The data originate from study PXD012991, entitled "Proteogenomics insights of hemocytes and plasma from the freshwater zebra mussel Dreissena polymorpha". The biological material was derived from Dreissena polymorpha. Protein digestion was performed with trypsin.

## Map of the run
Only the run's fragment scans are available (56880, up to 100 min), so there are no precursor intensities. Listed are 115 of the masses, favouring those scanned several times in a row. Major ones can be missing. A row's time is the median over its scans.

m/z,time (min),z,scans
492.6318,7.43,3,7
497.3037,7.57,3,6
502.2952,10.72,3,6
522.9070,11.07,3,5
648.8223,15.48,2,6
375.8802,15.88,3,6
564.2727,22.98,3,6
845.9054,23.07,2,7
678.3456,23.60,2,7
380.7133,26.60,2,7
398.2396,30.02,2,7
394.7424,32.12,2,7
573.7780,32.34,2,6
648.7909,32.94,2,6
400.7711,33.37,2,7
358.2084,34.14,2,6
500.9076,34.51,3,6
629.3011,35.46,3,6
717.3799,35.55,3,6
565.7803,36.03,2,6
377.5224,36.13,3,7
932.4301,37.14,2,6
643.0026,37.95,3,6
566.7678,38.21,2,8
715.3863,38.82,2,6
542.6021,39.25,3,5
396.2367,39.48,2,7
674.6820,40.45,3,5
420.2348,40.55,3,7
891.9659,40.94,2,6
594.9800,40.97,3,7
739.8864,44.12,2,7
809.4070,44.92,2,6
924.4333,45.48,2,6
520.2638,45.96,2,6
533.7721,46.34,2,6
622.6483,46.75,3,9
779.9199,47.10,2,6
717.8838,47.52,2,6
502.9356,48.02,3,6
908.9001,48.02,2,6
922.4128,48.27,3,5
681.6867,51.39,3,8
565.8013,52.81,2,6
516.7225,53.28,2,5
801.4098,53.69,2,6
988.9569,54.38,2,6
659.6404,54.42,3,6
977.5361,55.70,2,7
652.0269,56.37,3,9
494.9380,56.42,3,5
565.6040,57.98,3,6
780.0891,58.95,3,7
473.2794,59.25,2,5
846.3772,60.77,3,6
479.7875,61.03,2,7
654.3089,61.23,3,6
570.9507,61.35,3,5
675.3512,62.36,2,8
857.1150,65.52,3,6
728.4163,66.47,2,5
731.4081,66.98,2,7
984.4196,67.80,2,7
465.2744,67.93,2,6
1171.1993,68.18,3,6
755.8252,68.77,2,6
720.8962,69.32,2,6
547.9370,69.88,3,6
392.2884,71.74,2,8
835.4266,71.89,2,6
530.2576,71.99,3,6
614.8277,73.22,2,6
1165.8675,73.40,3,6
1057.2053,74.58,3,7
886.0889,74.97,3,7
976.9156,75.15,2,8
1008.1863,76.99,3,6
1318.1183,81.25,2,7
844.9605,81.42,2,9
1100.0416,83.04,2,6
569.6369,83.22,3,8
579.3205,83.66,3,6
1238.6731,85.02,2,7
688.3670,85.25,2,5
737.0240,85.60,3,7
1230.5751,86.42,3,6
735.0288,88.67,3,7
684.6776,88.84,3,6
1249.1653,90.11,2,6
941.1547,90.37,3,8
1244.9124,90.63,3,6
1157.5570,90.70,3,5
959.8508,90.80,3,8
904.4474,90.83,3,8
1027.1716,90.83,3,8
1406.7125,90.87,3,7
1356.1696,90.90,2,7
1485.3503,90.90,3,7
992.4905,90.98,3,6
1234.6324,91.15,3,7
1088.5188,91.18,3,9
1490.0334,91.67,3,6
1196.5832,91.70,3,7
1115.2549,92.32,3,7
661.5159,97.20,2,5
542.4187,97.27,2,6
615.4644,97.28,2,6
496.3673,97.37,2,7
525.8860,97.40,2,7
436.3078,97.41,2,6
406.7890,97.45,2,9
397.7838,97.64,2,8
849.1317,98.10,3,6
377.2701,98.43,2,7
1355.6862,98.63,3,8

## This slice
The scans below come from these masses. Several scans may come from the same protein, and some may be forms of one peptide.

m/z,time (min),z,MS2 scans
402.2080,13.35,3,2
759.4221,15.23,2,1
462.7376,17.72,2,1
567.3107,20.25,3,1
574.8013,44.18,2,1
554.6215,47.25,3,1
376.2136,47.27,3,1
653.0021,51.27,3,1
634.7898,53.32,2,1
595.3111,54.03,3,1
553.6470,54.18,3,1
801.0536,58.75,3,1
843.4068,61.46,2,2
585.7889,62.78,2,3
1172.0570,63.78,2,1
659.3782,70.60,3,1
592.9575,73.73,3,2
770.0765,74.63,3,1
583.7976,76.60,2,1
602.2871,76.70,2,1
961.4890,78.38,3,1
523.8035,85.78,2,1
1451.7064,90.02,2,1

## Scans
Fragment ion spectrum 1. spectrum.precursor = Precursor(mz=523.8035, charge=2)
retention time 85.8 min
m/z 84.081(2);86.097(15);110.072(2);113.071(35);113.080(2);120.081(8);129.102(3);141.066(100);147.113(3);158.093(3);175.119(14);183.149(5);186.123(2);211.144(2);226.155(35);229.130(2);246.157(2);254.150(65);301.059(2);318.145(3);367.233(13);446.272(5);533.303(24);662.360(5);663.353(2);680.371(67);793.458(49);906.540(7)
Peak assignments: y_1+ (175.119); y_2+ (246.157); y_4+ (446.272); y_5+ (533.303); y_6+ (680.371); y_7+ (793.458); y_8+ (906.540); b_1+ (141.066); b_2+ (254.150); b_3+ (367.233); y_1-NH3+ (158.093); y_2-NH3+ (229.130); y_6-H2O+ (662.360); a_1+ (113.071); a_2+ (226.155); Imm-L/I (86.097); Imm-F (120.081)
Candidate sequences: {"[Carbamyl]-PILFSTVAR": "85%"}

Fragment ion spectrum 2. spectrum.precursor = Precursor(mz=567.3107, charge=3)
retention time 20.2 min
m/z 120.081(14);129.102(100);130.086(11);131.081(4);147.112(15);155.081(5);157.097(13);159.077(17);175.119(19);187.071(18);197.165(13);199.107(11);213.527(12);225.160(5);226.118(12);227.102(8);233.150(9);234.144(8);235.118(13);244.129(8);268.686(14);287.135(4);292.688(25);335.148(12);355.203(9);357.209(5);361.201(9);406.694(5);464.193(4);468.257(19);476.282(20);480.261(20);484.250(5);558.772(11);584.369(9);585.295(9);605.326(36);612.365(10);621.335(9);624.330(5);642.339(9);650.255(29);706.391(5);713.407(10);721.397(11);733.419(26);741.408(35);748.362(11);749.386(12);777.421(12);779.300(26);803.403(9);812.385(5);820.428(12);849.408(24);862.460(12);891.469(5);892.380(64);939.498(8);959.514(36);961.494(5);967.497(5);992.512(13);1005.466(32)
Peak assignments: y_1+ (175.119); y_4+ (476.282); y_5+ (605.326); y_6+ (733.419); y_7+ (862.460); y_8+ (959.514); y_8++ (480.261); b_5+ (612.365); b_6+ (741.408); b_8+ (967.497); b_8++ (484.250); a_5+ (584.369); a_6+ (713.407)
Candidate sequences: {"RKPMVEPEKESLTR": "99%"}

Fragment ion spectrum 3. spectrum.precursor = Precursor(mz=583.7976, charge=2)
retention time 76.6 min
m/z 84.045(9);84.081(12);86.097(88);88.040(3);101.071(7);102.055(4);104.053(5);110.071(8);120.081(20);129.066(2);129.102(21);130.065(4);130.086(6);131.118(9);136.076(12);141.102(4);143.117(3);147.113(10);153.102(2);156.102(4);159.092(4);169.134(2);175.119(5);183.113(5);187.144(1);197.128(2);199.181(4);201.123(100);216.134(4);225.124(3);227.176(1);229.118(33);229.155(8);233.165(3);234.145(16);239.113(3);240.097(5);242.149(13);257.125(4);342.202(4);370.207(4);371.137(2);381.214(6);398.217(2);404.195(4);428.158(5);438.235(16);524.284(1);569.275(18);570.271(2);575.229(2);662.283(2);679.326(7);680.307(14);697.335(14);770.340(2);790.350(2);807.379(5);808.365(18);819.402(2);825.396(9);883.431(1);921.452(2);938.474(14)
Peak assignments: y_1+ (147.113); y_2+ (234.145); y_3+ (381.214); y_4+ (438.235); y_5+ (569.275); y_6+ (697.335); y_7+ (825.396); y_8+ (938.474); b_2+ (229.118); b_3+ (342.202); y_1-H2O+ (129.102); y_1-NH3+ (130.086); y_2-H2O+ (216.134); y_6-H2O+ (679.326); y_6-NH3+ (680.307); y_7-H2O+ (807.379); y_7-NH3+ (808.365); y_7-H2O++ (404.195); y_8-NH3+ (921.452); a_1+ (88.040); a_2+ (201.123); internal IL-CO (199.181); internal IL (227.176); internal LQ (242.149); internal QQ (257.125); internal LQQ (370.207); Imm-Q-NH3 (84.045); Imm-K-NH3 (84.081); Imm-L/I (86.097); Imm-Q (101.071); Imm-M (104.053); Imm-F (120.081)
Candidate sequences: {"DILQQMGFSK": "99%"}

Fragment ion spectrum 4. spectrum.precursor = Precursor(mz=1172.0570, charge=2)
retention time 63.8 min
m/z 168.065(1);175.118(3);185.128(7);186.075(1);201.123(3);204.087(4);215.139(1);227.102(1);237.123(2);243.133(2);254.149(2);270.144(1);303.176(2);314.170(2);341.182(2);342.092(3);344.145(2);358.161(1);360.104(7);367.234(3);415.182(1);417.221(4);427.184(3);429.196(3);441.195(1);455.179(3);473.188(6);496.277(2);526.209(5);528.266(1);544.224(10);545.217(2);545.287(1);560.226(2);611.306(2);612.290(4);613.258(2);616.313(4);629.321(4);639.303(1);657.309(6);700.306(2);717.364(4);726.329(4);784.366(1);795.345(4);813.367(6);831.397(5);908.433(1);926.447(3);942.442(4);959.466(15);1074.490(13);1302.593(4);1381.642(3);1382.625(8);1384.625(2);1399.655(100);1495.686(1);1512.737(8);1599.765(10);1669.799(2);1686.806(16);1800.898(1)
Peak assignments: y_1+ (175.118); y_3+ (303.176); y_4+ (417.221); y_6+ (616.313); y_7+ (717.364); y_8+ (831.397); y_9+ (959.466); y_10+ (1074.490); y_12+ (1302.593); y_13+ (1399.655); y_14+ (1512.737); y_15+ (1599.765); y_16+ (1686.806); b_2+ (185.128); b_3+ (314.170); b_4+ (429.196); b_5+ (544.224); b_6+ (657.309); y_9-NH3+ (942.442); y_13-H2O+ (1381.642); y_13-NH3+ (1382.625); b_5-H2O+ (526.209); b_6-H2O+ (639.303); b_7-H2O+ (726.329); b_8-H2O+ (813.367); b_9-H2O+ (926.447); b_14-NH3+ (1495.686); internal IS (201.123); internal LE-CO (215.139); internal PE (227.102); internal LE (243.133); internal EDD-H2O (342.092); internal DDI (344.145); internal LED (358.161); internal EDD (360.104); internal PEVD (441.195); internal LEDD (473.188)
Candidate sequences: {"ALEDDISSLPEVDQNTAQNGAR": "99%"}

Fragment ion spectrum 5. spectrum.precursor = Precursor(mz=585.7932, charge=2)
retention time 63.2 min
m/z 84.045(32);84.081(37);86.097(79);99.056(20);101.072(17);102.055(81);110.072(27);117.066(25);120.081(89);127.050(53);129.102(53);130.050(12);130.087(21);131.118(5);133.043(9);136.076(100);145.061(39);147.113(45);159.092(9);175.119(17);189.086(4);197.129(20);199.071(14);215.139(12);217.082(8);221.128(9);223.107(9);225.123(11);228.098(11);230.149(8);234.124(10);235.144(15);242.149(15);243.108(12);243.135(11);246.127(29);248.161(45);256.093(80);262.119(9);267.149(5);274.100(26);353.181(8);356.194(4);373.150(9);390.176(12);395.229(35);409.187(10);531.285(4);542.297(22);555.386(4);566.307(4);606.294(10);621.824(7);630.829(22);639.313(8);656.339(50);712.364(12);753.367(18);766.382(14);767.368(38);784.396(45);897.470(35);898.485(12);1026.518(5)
Peak assignments: y_1+ (147.113); y_2+ (248.161); y_3+ (395.229); y_4+ (542.297); y_5+ (656.339); y_6+ (784.396); y_7+ (897.470); y_8+ (1026.518); b_2+ (145.061); b_3+ (274.100); y_1-H2O+ (129.102); y_1-NH3+ (130.087); y_2-H2O+ (230.149); y_5-NH3+ (639.313); y_6-H2O+ (766.382); y_6-NH3+ (767.368); b_2-H2O+ (127.050); b_3-H2O+ (256.093); a_2+ (117.066); internal SE-CO (189.086); internal SE-H2O (199.071); internal EL-CO (215.139); internal SE (217.082); internal EL-H2O (225.123); internal NF-CO (234.124); internal LQ (242.149); internal QN (243.108); internal EL (243.135); internal NF (262.119); internal LQN (356.194); internal QNF (390.176); internal NFF (409.187); Imm-E-H2O (84.045); Imm-K-NH3 (84.081); Imm-L/I (86.097); Imm-Q (101.072); Imm-E (102.055); Imm-F (120.081)
Candidate sequences: {"GSELQNFFTK": "99%"}

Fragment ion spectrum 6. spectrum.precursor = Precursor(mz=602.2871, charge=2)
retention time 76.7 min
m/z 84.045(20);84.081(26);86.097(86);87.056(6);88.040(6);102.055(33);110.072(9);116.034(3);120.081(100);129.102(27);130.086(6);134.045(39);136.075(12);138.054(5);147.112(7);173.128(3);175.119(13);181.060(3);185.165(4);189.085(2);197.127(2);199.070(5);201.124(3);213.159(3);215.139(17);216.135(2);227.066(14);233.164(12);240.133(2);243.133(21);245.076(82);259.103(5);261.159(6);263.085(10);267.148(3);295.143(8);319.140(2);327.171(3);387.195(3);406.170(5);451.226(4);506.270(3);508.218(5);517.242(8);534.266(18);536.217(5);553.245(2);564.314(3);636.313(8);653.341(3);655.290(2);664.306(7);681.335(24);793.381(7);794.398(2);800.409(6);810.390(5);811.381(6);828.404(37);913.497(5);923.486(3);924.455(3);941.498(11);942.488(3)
Peak assignments: y_1+ (134.045); y_2+ (263.085); b_2+ (216.135); b_4+ (387.195); b_5+ (534.266); b_6+ (681.335); b_7+ (828.404); b_8+ (941.498); y_1-H2O+ (116.034); y_2-H2O+ (245.076); b_5-NH3+ (517.242); b_6-NH3+ (664.306); b_7-H2O+ (810.390); b_7-NH3+ (811.381); b_8-H2O+ (923.486); b_8-NH3+ (924.455); a_5+ (506.270); a_6+ (653.341); a_7+ (800.409); a_8+ (913.497); internal LE-CO (215.139); internal FL-CO (233.164); internal LE (243.133); internal SGN (259.103); internal FL (261.159); internal FF-CO (267.148); internal FF (295.143); internal GNF (319.140); internal SGNF (406.170); Imm-E-H2O (84.045); Imm-K-NH3 (84.081); Imm-L/I (86.097); Imm-N (87.056); Imm-D (88.040); Imm-E (102.055); Imm-F (120.081)
Candidate sequences: {"KSGNFFFLED": "99%"}

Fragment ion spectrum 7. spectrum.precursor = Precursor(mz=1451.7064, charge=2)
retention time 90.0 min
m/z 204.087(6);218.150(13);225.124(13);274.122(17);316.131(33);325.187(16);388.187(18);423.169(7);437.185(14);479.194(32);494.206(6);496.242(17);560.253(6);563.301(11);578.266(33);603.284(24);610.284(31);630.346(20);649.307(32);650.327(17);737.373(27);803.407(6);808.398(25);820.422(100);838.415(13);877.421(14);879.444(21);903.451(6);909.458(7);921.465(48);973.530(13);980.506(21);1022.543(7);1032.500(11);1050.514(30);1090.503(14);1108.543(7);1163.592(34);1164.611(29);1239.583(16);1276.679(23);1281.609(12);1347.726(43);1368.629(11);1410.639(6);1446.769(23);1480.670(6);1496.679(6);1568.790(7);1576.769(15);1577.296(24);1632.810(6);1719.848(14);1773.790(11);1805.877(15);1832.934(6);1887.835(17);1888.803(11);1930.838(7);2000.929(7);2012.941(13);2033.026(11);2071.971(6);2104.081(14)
Peak assignments: no ion series assigned
Candidate sequences: unknown

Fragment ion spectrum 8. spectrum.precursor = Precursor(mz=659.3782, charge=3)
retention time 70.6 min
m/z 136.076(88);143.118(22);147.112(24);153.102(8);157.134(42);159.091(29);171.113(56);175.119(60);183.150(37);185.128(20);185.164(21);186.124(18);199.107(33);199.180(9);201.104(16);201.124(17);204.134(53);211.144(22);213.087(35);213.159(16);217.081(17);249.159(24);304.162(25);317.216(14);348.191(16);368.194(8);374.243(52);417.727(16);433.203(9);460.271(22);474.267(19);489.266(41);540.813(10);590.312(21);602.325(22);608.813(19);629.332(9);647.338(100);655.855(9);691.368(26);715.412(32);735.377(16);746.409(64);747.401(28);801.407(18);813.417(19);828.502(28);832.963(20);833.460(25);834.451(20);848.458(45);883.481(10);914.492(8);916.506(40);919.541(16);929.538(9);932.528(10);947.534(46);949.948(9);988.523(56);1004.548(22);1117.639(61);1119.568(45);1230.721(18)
Peak assignments: y_1+ (147.112); y_2+ (204.134); y_3+ (317.216); y_4+ (374.243); y_5+ (489.266); y_6+ (590.312); y_7+ (647.338); y_8+ (746.409); y_10+ (916.506); y_17++ (832.963); y_18++ (883.481); b_2+ (211.144); b_8+ (848.458); b_9+ (947.534); b_9++ (474.267); b_11+ (1117.639); b_12+ (1230.721); y_2-H2O+ (186.124); y_7-H2O+ (629.332); a_2+ (183.150); y_17++ iso1 (833.460)
Candidate sequences: {"LPTPRPGEVLGLVGTN[Deamidated]GIGK": "99%"}

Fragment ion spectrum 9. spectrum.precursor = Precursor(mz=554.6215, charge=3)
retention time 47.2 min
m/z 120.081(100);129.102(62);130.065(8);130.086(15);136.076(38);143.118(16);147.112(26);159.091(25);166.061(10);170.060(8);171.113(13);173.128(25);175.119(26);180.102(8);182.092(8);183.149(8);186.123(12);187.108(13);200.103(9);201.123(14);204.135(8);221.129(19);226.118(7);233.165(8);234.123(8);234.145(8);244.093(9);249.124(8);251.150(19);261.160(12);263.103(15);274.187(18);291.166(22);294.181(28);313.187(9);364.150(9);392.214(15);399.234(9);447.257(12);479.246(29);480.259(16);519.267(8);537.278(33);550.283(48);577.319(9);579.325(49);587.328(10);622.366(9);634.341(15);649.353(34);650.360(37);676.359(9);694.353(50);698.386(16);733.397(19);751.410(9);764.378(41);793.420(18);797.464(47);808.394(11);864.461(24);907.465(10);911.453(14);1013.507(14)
Peak assignments: y_1+ (147.112); y_2+ (234.145); y_3+ (291.166); y_4+ (392.214); y_5+ (479.246); y_6+ (550.283); y_7+ (649.353); y_8+ (764.378); y_9+ (911.453); b_2+ (251.150); b_5+ (480.259); b_6+ (537.278); b_7+ (650.360); b_8+ (751.410); b_10+ (1013.507); y_1-H2O+ (129.102); y_1-NH3+ (130.086); b_6-H2O+ (519.267); b_8-H2O+ (733.397); a_7+ (622.366); internal GL-CO (143.118); internal GL (171.113); internal TF-CO (221.129); internal TF (249.124); internal FD (263.103); internal TFD (364.150); Imm-F (120.081)
Candidate sequences: {"IHGTAGLTFDVASTGSK": "99%"}

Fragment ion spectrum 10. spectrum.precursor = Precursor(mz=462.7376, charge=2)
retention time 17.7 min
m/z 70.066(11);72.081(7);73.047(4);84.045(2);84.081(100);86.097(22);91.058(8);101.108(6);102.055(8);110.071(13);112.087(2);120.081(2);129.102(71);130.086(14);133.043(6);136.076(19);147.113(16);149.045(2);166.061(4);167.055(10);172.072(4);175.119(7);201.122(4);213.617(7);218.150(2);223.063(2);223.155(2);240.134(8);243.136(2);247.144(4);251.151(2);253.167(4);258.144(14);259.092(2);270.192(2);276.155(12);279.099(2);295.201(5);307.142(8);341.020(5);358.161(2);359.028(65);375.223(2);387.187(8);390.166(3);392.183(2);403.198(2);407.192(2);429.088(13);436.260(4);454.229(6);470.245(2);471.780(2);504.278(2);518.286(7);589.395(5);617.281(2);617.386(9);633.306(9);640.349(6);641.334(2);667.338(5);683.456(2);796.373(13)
Peak assignments: y_1+ (147.113); y_2+ (276.155); y_4+ (518.286); y_5+ (633.306); y_6+ (796.373); b_3+ (407.192); y_1-H2O+ (129.102); y_1-NH3+ (130.086); y_2-H2O+ (258.144); y_3-H2O+ (387.187); b_3-NH3+ (390.166); a_1+ (101.108); parent-NH3++ (454.229); internal DIE (358.161); internal YDI (392.183); Imm-E-H2O (84.045); Imm-K-NH3 (84.081); Imm-L/I (86.097); Imm-E (102.055); Imm-Y (136.076)
Candidate sequences: {"KYDIEEK": "99%"}

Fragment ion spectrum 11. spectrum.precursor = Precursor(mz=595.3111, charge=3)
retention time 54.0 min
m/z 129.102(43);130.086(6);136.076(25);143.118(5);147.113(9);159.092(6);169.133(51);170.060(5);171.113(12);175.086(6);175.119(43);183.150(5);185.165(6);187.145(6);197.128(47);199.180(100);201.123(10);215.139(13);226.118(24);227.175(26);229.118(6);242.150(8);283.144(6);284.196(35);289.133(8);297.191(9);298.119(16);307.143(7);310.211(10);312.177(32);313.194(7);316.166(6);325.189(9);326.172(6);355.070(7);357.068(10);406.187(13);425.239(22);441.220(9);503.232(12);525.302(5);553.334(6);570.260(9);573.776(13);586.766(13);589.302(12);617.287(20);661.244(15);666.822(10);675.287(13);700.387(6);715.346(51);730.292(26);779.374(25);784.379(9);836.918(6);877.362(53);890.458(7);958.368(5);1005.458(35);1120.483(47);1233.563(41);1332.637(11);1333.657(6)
Peak assignments: y_1+ (175.119); y_2+ (312.177); y_3+ (441.220); y_4+ (570.260); y_5+ (730.292); y_6+ (877.362); y_7+ (1005.458); y_7++ (503.232); y_8+ (1120.483); y_9+ (1233.563); y_9++ (617.287); y_10+ (1332.637); y_10++ (666.822); y_11++ (715.346); y_13++ (779.374); b_2+ (227.175); b_3+ (284.196); a_2+ (199.180); parent-H2O+++ (589.302); internal IG-CO (143.118); internal PV-CO (169.133); internal IG (171.113); internal PV (197.128); internal LD-CO (201.123); internal GAP (226.118); internal LD (229.118); internal IGA (242.150); internal PVL (310.211); internal GAPV (325.189); internal PVLD (425.239); internal PVLDK (553.334)
Candidate sequences: {"IIGAPVLDKFC[Carbamidomethyl]EEHR": "99%"}

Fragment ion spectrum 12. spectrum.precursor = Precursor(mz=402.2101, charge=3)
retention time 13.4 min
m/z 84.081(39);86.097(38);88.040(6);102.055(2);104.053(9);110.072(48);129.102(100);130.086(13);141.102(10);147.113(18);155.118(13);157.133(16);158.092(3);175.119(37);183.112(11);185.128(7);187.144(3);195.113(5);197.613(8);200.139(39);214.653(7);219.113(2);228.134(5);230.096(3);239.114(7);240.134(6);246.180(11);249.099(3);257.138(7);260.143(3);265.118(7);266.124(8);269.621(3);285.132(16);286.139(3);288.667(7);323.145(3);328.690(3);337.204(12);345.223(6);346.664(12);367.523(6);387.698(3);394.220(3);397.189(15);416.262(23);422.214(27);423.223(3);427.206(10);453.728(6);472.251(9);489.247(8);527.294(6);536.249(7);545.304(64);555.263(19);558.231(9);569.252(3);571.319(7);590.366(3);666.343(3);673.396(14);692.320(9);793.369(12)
Peak assignments: y_1+ (175.119); y_3+ (427.206); y_4+ (555.263); y_5+ (692.320); y_5++ (346.664); y_6+ (793.369); y_6++ (397.189); y_7++ (453.728); y_8++ (489.247); b_2+ (228.134); y_1-NH3+ (158.092); y_4-NH3++ (269.621); a_2+ (200.139); Imm-L/I (86.097); Imm-D (88.040); Imm-H (110.072)
Candidate sequences: {"NIAITHQHDR": "99%"}

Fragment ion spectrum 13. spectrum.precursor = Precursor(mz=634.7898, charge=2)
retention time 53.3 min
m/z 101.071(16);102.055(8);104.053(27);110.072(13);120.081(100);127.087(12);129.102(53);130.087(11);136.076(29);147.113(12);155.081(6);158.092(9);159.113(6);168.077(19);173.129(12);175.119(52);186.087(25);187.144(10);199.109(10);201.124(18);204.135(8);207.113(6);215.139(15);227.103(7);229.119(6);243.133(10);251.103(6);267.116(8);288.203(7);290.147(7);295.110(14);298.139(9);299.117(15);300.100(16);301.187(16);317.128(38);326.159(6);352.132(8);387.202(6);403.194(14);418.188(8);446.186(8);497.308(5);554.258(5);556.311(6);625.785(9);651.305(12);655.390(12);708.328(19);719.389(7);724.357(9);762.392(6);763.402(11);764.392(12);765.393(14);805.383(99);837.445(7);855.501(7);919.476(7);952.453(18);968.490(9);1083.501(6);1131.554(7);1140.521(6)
Peak assignments: y_1+ (175.119); y_2+ (290.147); y_4+ (554.258); y_5+ (651.305); y_5++ (326.159); y_6+ (708.328); y_7+ (805.383); y_7++ (403.194); y_8+ (952.453); y_9+ (1083.501); y_10+ (1140.521); b_2+ (186.087); b_3+ (317.128); b_2-H2O+ (168.077); b_3-H2O+ (299.117); b_3-NH3+ (300.100); b_4-H2O+ (446.186); a_1+ (101.071); a_2+ (158.092); parent-H2O++ (625.785); internal PG-CO (127.087); internal PG (155.081); Imm-M (104.053); Imm-F (120.081); Imm-Y (136.076)
Candidate sequences: {"QGMFPGPYTDR": "99%"}

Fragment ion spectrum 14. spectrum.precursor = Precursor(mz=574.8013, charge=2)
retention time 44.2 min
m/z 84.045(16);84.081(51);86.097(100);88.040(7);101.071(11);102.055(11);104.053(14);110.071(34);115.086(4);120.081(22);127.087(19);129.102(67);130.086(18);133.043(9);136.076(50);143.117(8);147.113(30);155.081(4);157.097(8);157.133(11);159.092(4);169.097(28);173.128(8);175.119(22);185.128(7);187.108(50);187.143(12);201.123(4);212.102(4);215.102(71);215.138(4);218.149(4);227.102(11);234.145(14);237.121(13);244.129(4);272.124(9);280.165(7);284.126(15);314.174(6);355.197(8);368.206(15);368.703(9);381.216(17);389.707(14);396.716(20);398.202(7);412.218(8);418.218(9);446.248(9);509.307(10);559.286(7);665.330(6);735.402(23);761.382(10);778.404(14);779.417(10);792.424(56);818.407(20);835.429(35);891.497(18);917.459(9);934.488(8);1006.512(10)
Peak assignments: no ion series assigned
Candidate sequences: no confident match

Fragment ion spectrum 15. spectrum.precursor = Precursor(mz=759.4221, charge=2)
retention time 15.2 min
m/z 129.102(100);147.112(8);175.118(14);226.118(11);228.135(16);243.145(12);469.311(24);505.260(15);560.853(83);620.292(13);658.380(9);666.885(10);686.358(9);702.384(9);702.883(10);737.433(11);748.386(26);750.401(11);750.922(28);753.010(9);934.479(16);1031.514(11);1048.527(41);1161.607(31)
Peak assignments: y_1+ (147.112); y_4+ (505.260); y_5+ (620.292); y_6+ (748.386); y_8+ (934.479); y_9+ (1048.527); y_10+ (1161.607); y_12++ (702.384); b_2+ (228.135); b_4+ (469.311); y_1-H2O+ (129.102); y_9-NH3+ (1031.514); parent-NH3++ (750.401); internal NK (243.145); y_12++ iso1 (702.883)
Candidate sequences: {"INKLNSVKDTEQK at M+1": "99%"}

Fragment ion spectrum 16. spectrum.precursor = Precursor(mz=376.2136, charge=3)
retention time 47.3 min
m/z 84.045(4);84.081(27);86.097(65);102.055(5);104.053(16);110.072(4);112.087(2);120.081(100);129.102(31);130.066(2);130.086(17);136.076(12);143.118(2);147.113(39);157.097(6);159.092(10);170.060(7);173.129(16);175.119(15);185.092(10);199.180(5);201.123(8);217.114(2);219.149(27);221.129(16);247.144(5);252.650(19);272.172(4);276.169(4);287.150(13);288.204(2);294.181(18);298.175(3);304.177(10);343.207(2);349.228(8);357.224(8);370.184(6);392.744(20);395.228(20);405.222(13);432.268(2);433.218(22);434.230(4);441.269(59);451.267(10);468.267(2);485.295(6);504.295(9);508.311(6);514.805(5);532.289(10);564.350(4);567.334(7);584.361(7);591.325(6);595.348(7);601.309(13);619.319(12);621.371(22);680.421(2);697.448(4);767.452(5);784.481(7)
Peak assignments: y_1+ (147.113); y_2+ (294.181); y_3+ (395.228); y_4+ (508.311); y_5+ (595.348); y_5++ (298.175); b_2+ (304.177); b_3+ (433.218); b_3++ (217.114); b_4+ (532.289); b_5+ (619.319); y_1-H2O+ (129.102); y_1-NH3+ (130.086); y_2-H2O+ (276.169); b_2-NH3+ (287.150); b_5-H2O+ (601.309); a_3+ (405.222); a_4+ (504.295); a_5+ (591.325); internal SL-CO (173.129); internal SL (201.123); Imm-E-H2O (84.045); Imm-K-NH3 (84.081); Imm-L/I (86.097); Imm-E (102.055); Imm-R-NH3 (112.087); Imm-F (120.081)
Candidate sequences: {"FREVSLTFK": "99%"}

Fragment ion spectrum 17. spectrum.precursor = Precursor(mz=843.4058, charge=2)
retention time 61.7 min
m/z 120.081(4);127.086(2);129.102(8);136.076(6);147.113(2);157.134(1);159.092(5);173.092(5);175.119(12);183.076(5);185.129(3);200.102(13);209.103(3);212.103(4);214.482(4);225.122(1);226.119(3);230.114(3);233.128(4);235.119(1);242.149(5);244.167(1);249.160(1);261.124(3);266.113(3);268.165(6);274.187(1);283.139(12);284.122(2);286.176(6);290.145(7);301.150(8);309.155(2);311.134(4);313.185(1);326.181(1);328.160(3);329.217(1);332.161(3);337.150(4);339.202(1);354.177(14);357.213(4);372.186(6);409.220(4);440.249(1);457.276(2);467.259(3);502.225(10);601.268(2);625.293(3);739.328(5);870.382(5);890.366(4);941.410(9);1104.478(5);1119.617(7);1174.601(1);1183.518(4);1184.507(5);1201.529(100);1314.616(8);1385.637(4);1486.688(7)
Peak assignments: y_1+ (175.119); y_3+ (409.220); y_5+ (625.293); y_6+ (739.328); y_7+ (870.382); y_8+ (941.410); y_9+ (1104.478); y_10+ (1201.529); y_10++ (601.268); y_11+ (1314.616); y_12+ (1385.637); y_13+ (1486.688); b_2+ (200.102); b_3+ (301.150); b_4+ (372.186); y_10-H2O+ (1183.518); y_10-NH3+ (1184.507); b_2-NH3+ (183.076); b_3-H2O+ (283.139); b_3-NH3+ (284.122); b_4-H2O+ (354.177); b_5-H2O+ (467.259); internal AL-CO (157.134); internal TA (173.092); internal AL (185.129); internal QT-H2O (212.103); internal QT (230.114); internal PY-CO (233.128); internal PY (261.124); internal TAL-H2O (268.165); internal TAL (286.176); internal PYA (332.161); Imm-F (120.081); Imm-Y (136.076)
Candidate sequences: {"AQTALPYAMNSEFSR": "99%"}

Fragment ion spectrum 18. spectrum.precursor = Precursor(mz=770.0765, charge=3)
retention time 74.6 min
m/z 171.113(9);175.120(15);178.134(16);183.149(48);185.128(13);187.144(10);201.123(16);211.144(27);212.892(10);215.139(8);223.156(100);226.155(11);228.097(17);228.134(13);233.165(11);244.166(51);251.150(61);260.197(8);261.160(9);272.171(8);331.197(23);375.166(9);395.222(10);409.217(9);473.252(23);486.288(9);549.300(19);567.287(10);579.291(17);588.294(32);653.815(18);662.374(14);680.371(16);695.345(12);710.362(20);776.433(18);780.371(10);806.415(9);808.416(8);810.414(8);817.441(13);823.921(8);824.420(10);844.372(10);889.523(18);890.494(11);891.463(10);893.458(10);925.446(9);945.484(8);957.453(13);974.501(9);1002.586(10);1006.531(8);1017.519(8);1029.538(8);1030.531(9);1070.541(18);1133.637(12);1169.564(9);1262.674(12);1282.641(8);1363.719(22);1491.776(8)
Peak assignments: y_2+ (244.166); y_3+ (331.197); y_5+ (549.300); y_7+ (776.433); y_8+ (889.523); y_9+ (1002.586); y_10+ (1133.637); y_11+ (1262.674); y_12+ (1363.719); y_13+ (1491.776); y_18++ (1029.538); b_2+ (251.150); b_6+ (680.371); b_7+ (817.441); b_7++ (409.217); b_8+ (945.484); b_8++ (473.252); b_10++ (588.294); b_11++ (653.815); b_12++ (710.362); b_14++ (823.921); y_2-H2O+ (226.155); y_14-NH3++ (806.415); b_6-H2O+ (662.374); b_10-H2O++ (579.291); a_2+ (223.156); internal IT-CO (187.144); internal IT (215.139); internal LN (228.134); internal IF-CO (233.165); internal IF (261.160); b_14++ iso1 (824.420)
Candidate sequences: {"HITLNTHQTEMLLNIFASPK": "99%"}

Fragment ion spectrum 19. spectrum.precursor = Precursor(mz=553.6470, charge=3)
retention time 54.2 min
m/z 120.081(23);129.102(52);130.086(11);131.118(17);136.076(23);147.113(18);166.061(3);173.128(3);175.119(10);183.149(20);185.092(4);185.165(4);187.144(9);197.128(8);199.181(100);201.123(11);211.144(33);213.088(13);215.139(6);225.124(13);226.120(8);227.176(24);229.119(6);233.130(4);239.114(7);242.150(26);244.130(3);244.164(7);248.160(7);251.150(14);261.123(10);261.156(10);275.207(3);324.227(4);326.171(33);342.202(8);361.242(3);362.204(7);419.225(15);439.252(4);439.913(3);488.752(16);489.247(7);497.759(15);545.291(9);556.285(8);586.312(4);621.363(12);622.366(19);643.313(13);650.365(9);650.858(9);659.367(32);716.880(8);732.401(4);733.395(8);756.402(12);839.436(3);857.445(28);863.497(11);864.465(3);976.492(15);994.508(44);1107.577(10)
Peak assignments: y_1+ (147.113); y_2+ (261.156); y_3+ (362.204); y_4+ (419.225); y_5+ (556.285); y_6+ (643.313); y_7+ (756.402); y_8+ (857.445); y_9+ (994.508); y_9++ (497.759); y_10+ (1107.577); y_12++ (659.367); y_12+++ (439.913); y_13++ (716.880); b_2+ (227.176); b_3+ (342.202); b_4+ (439.252); y_1-H2O+ (129.102); y_1-NH3+ (130.086); y_2-NH3+ (244.130); y_8-H2O+ (839.436); y_9-H2O+ (976.492); y_9-H2O++ (488.752); y_9-NH3++ (489.247); y_10-H2O++ (545.291); y_12-H2O++ (650.365); y_12-NH3++ (650.858); a_2+ (199.181); internal LS-CO (173.128); internal PL-CO (183.149); internal DP-CO (185.092); internal TL-CO (187.144); internal TL-H2O (197.128); internal LS (201.123); internal PL (211.144); internal DP (213.088); internal TL (215.139); internal LD (229.119); internal HT (239.114); internal IH (251.150); internal PLI (324.227); internal LDP (326.171)
Candidate sequences: {"LLDPLIHTLSHGTNK": "99%"}

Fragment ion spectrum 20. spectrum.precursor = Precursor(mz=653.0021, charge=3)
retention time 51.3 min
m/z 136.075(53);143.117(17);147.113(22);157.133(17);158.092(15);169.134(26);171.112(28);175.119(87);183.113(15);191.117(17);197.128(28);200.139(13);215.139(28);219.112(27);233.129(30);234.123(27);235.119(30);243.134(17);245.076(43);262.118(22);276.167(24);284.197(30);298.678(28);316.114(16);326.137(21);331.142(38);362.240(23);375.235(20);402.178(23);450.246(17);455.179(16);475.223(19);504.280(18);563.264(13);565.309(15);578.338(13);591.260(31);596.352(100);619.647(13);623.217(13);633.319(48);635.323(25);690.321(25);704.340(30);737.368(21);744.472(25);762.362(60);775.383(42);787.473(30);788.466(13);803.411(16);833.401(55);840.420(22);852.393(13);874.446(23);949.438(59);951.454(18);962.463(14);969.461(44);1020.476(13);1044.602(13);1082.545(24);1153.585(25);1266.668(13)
Peak assignments: y_1+ (147.113); y_3+ (362.240); y_5+ (596.352); y_5++ (298.678); y_7+ (840.420); y_8+ (969.461); y_9+ (1082.545); y_10+ (1153.585); y_11+ (1266.668); y_16+++ (619.647); b_2+ (197.128); b_6+ (690.321); b_7+ (803.411); b_8+ (874.446); y_5-H2O+ (578.338); y_8-H2O+ (951.454); a_2+ (169.134); internal GLL (284.197); internal C[Carbamidomethyl]GL (331.142); internal PHSK (450.246); internal PYC[Carbamidomethyl]GL (591.260); internal PYC[Carbamidomethyl]GLL (704.340); Imm-Y (136.075)
Candidate sequences: {"VPYC[Carbamidomethyl]GLLAIEEDPHSKK at M+1": "99%"}

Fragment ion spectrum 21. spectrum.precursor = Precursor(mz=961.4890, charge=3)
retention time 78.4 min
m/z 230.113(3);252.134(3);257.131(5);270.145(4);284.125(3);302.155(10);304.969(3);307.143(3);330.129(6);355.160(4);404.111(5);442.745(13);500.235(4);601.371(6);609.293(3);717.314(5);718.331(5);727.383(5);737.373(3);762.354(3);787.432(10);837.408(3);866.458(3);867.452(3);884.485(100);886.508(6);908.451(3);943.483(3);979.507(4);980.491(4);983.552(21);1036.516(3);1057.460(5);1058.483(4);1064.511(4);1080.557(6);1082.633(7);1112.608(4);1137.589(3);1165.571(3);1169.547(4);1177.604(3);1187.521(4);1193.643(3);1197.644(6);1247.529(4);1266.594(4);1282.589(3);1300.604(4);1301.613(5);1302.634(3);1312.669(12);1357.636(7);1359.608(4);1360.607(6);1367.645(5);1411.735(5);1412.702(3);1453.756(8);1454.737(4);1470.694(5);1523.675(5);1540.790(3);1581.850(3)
Peak assignments: y_5+ (601.371); y_7+ (787.432); y_8+ (884.485); y_8++ (442.745); y_9+ (983.552); y_10+ (1082.633); y_11+ (1197.644); y_12+ (1312.669); y_13+ (1411.735); y_15+ (1581.850); y_26++ (1412.702); b_3+ (302.155); b_11+ (1187.521); b_12+ (1300.604); b_13+ (1357.636); b_14+ (1470.694); y_8-H2O+ (866.458); y_8-NH3+ (867.452); b_12-H2O+ (1282.589); internal PGE (284.125); internal VDD (330.129); internal PGEA (355.160); b_12+ iso1 (1301.613)
Candidate sequences: {"GLMMTTEQAHSIGLVDDVVPGEAILER at M+1": "99%"}

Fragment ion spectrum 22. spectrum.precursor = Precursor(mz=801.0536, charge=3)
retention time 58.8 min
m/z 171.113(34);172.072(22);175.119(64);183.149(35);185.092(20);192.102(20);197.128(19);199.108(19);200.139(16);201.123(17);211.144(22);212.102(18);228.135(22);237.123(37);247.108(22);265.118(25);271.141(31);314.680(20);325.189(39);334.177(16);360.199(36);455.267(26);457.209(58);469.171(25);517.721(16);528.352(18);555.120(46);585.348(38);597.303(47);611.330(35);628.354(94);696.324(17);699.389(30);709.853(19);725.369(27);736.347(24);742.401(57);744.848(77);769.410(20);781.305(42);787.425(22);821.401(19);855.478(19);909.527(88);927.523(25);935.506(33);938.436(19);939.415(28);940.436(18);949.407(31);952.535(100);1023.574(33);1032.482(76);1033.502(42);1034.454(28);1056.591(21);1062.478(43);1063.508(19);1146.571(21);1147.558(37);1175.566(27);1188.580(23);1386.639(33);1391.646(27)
Peak assignments: y_5+ (597.303); y_7+ (821.401); y_9+ (1032.482); y_12+ (1391.646); y_12++ (696.324); y_13++ (744.848); b_2+ (265.118); y_13-NH3++ (736.347); b_2-H2O+ (247.108); a_2+ (237.123)
Candidate sequences: {"YTYGINISPPFDPNSHPESHK at M+1": "85%"}

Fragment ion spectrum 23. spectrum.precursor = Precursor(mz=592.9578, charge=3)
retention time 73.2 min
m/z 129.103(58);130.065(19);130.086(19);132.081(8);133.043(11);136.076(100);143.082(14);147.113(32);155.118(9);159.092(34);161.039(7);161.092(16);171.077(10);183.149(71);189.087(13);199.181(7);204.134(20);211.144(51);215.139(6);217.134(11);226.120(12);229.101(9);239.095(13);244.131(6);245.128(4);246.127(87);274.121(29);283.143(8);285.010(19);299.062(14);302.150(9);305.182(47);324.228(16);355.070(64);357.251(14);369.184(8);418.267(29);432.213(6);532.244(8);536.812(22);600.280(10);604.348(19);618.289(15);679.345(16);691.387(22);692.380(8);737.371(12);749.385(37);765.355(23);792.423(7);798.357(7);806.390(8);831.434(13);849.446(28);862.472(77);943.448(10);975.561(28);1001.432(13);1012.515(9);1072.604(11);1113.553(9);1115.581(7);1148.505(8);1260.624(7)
Peak assignments: y_1+ (147.113); y_2+ (204.134); y_3+ (305.182); y_4+ (418.267); y_5+ (604.348); y_6+ (691.387); y_7+ (792.423); y_8+ (849.446); y_9+ (1012.515); y_12++ (737.371); b_2+ (189.087); b_4+ (432.213); b_5+ (618.289); b_6+ (765.355); y_1-H2O+ (129.103); y_1-NH3+ (130.086); y_8-H2O+ (831.434); b_2-H2O+ (171.077); b_5-H2O+ (600.280); a_2+ (161.092); Imm-Y (136.076); Imm-W (159.092)
Candidate sequences: {"STDKWFYGTSWLTGK": "99%"}
Likely co-fragmented peptide: IPILSEAMLAK (2+), giving b_2+ (211.144); b_3+ (324.228); y_7+ (749.385); y_8+ (862.472); y_9+ (975.561); y_10+ (1072.604)

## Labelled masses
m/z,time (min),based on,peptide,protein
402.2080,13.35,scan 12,NIAITHQHDR,UBA domain-containing protein (A0A9D4MZT0)
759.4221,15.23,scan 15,INKLNSVKDTEQK at M+1,ATP-binding cassette sub-family E member 1 (A0A9D4KFP3)
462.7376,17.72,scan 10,KYDIEEK,UBA domain-containing protein (A0A9D4MZT0)
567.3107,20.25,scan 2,RKPMVEPEKESLTR,ATP-binding cassette sub-family E member 1 (A0A9D4KFP3)
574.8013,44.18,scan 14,unassigned,-
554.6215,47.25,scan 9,IHGTAGLTFDVASTGSK,Heat shock 70 kDa protein (A0A9D4KMT0)
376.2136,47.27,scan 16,FREVSLTFK,ATP-binding cassette sub-family E member 1 (A0A9D4KFP3)
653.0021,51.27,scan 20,VPYC[Carbamidomethyl]GLLAIEEDPHSKK at M+1,UBA domain-containing protein (A0A9D4MZT0)
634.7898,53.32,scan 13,QGMFPGPYTDR,UBA domain-containing protein (A0A9D4MZT0)
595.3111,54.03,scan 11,IIGAPVLDKFC[Carbamidomethyl]EEHR,Heat shock 70 kDa protein (A0A9D4KMT0)
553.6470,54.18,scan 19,LLDPLIHTLSHGTNK,UBA domain-containing protein (A0A9D4MZT0)
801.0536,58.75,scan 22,YTYGINISPPFDPNSHPESHK at M+1,Heat shock 70 kDa protein (A0A9D4KMT0)
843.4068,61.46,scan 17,AQTALPYAMNSEFSR,Vesicle-associated membrane protein 7 (A0A9D4QL02)
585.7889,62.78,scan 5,GSELQNFFTK,ATP-binding cassette sub-family E member 1 (A0A9D4KFP3)
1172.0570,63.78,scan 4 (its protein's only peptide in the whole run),ALEDDISSLPEVDQNTAQNGAR,Translocating chain-associated membrane protein (A0A9D3YZT4) (rests on one peptide)
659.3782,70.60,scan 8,LPTPRPGEVLGLVGTN[Deamidated]GIGK,ATP-binding cassette sub-family E member 1 (A0A9D4KFP3)
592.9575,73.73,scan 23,STDKWFYGTSWLTGK,UBA domain-containing protein (A0A9D4MZT0)
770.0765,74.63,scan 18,HITLNTHQTEMLLNIFASPK,Heat shock 70 kDa protein (A0A9D4KMT0)
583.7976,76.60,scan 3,DILQQMGFSK,UBA domain-containing protein (A0A9D4MZT0)
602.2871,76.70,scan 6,KSGNFFFLED,ATP-binding cassette sub-family E member 1 (A0A9D4KFP3)
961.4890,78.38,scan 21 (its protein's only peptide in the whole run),GLMMTTEQAHSIGLVDDVVPGEAILER at M+1,"Enoyl-CoA delta isomerase 1, mitochondrial (A0A9D4LPG3) (rests on one peptide)"
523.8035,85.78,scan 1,[Carbamyl]-PILFSTVAR,Vesicle-associated membrane protein 7 (A0A9D4QL02)
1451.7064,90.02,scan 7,unassigned,-

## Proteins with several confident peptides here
- Scans 1 and 17: 2 peptides of Vesicle-associated membrane protein 7 (DPMN_108454, A0A9D4QL02). These scans cover residues 2-10 and 94-108 of its 223 residues.
- Scans 2, 5, 6, 8, 15 and 16: 6 peptides of ATP-binding cassette sub-family E member 1 (DPMN_111831, A0A9D4KFP3). These scans cover residues 4-17, 107-126, 159-168, 334-342 and 598-620 of its 620 residues.
- Scans 3, 10, 12, 13, 19, 20 and 23: 7 peptides of UBA domain-containing protein (DPMN_011026, A0A9D4MZT0). These scans cover residues 25-34, 272-297, 525-531, 545-554, 591-607 and 610-624 of its 635 residues.
- Scans 9, 11, 18 and 22: 4 peptides of Heat shock 70 kDa protein (DPMN_116257, A0A9D4KMT0). These scans cover residues 212-228, 279-293, 451-471 and 504-523 of its 584 residues.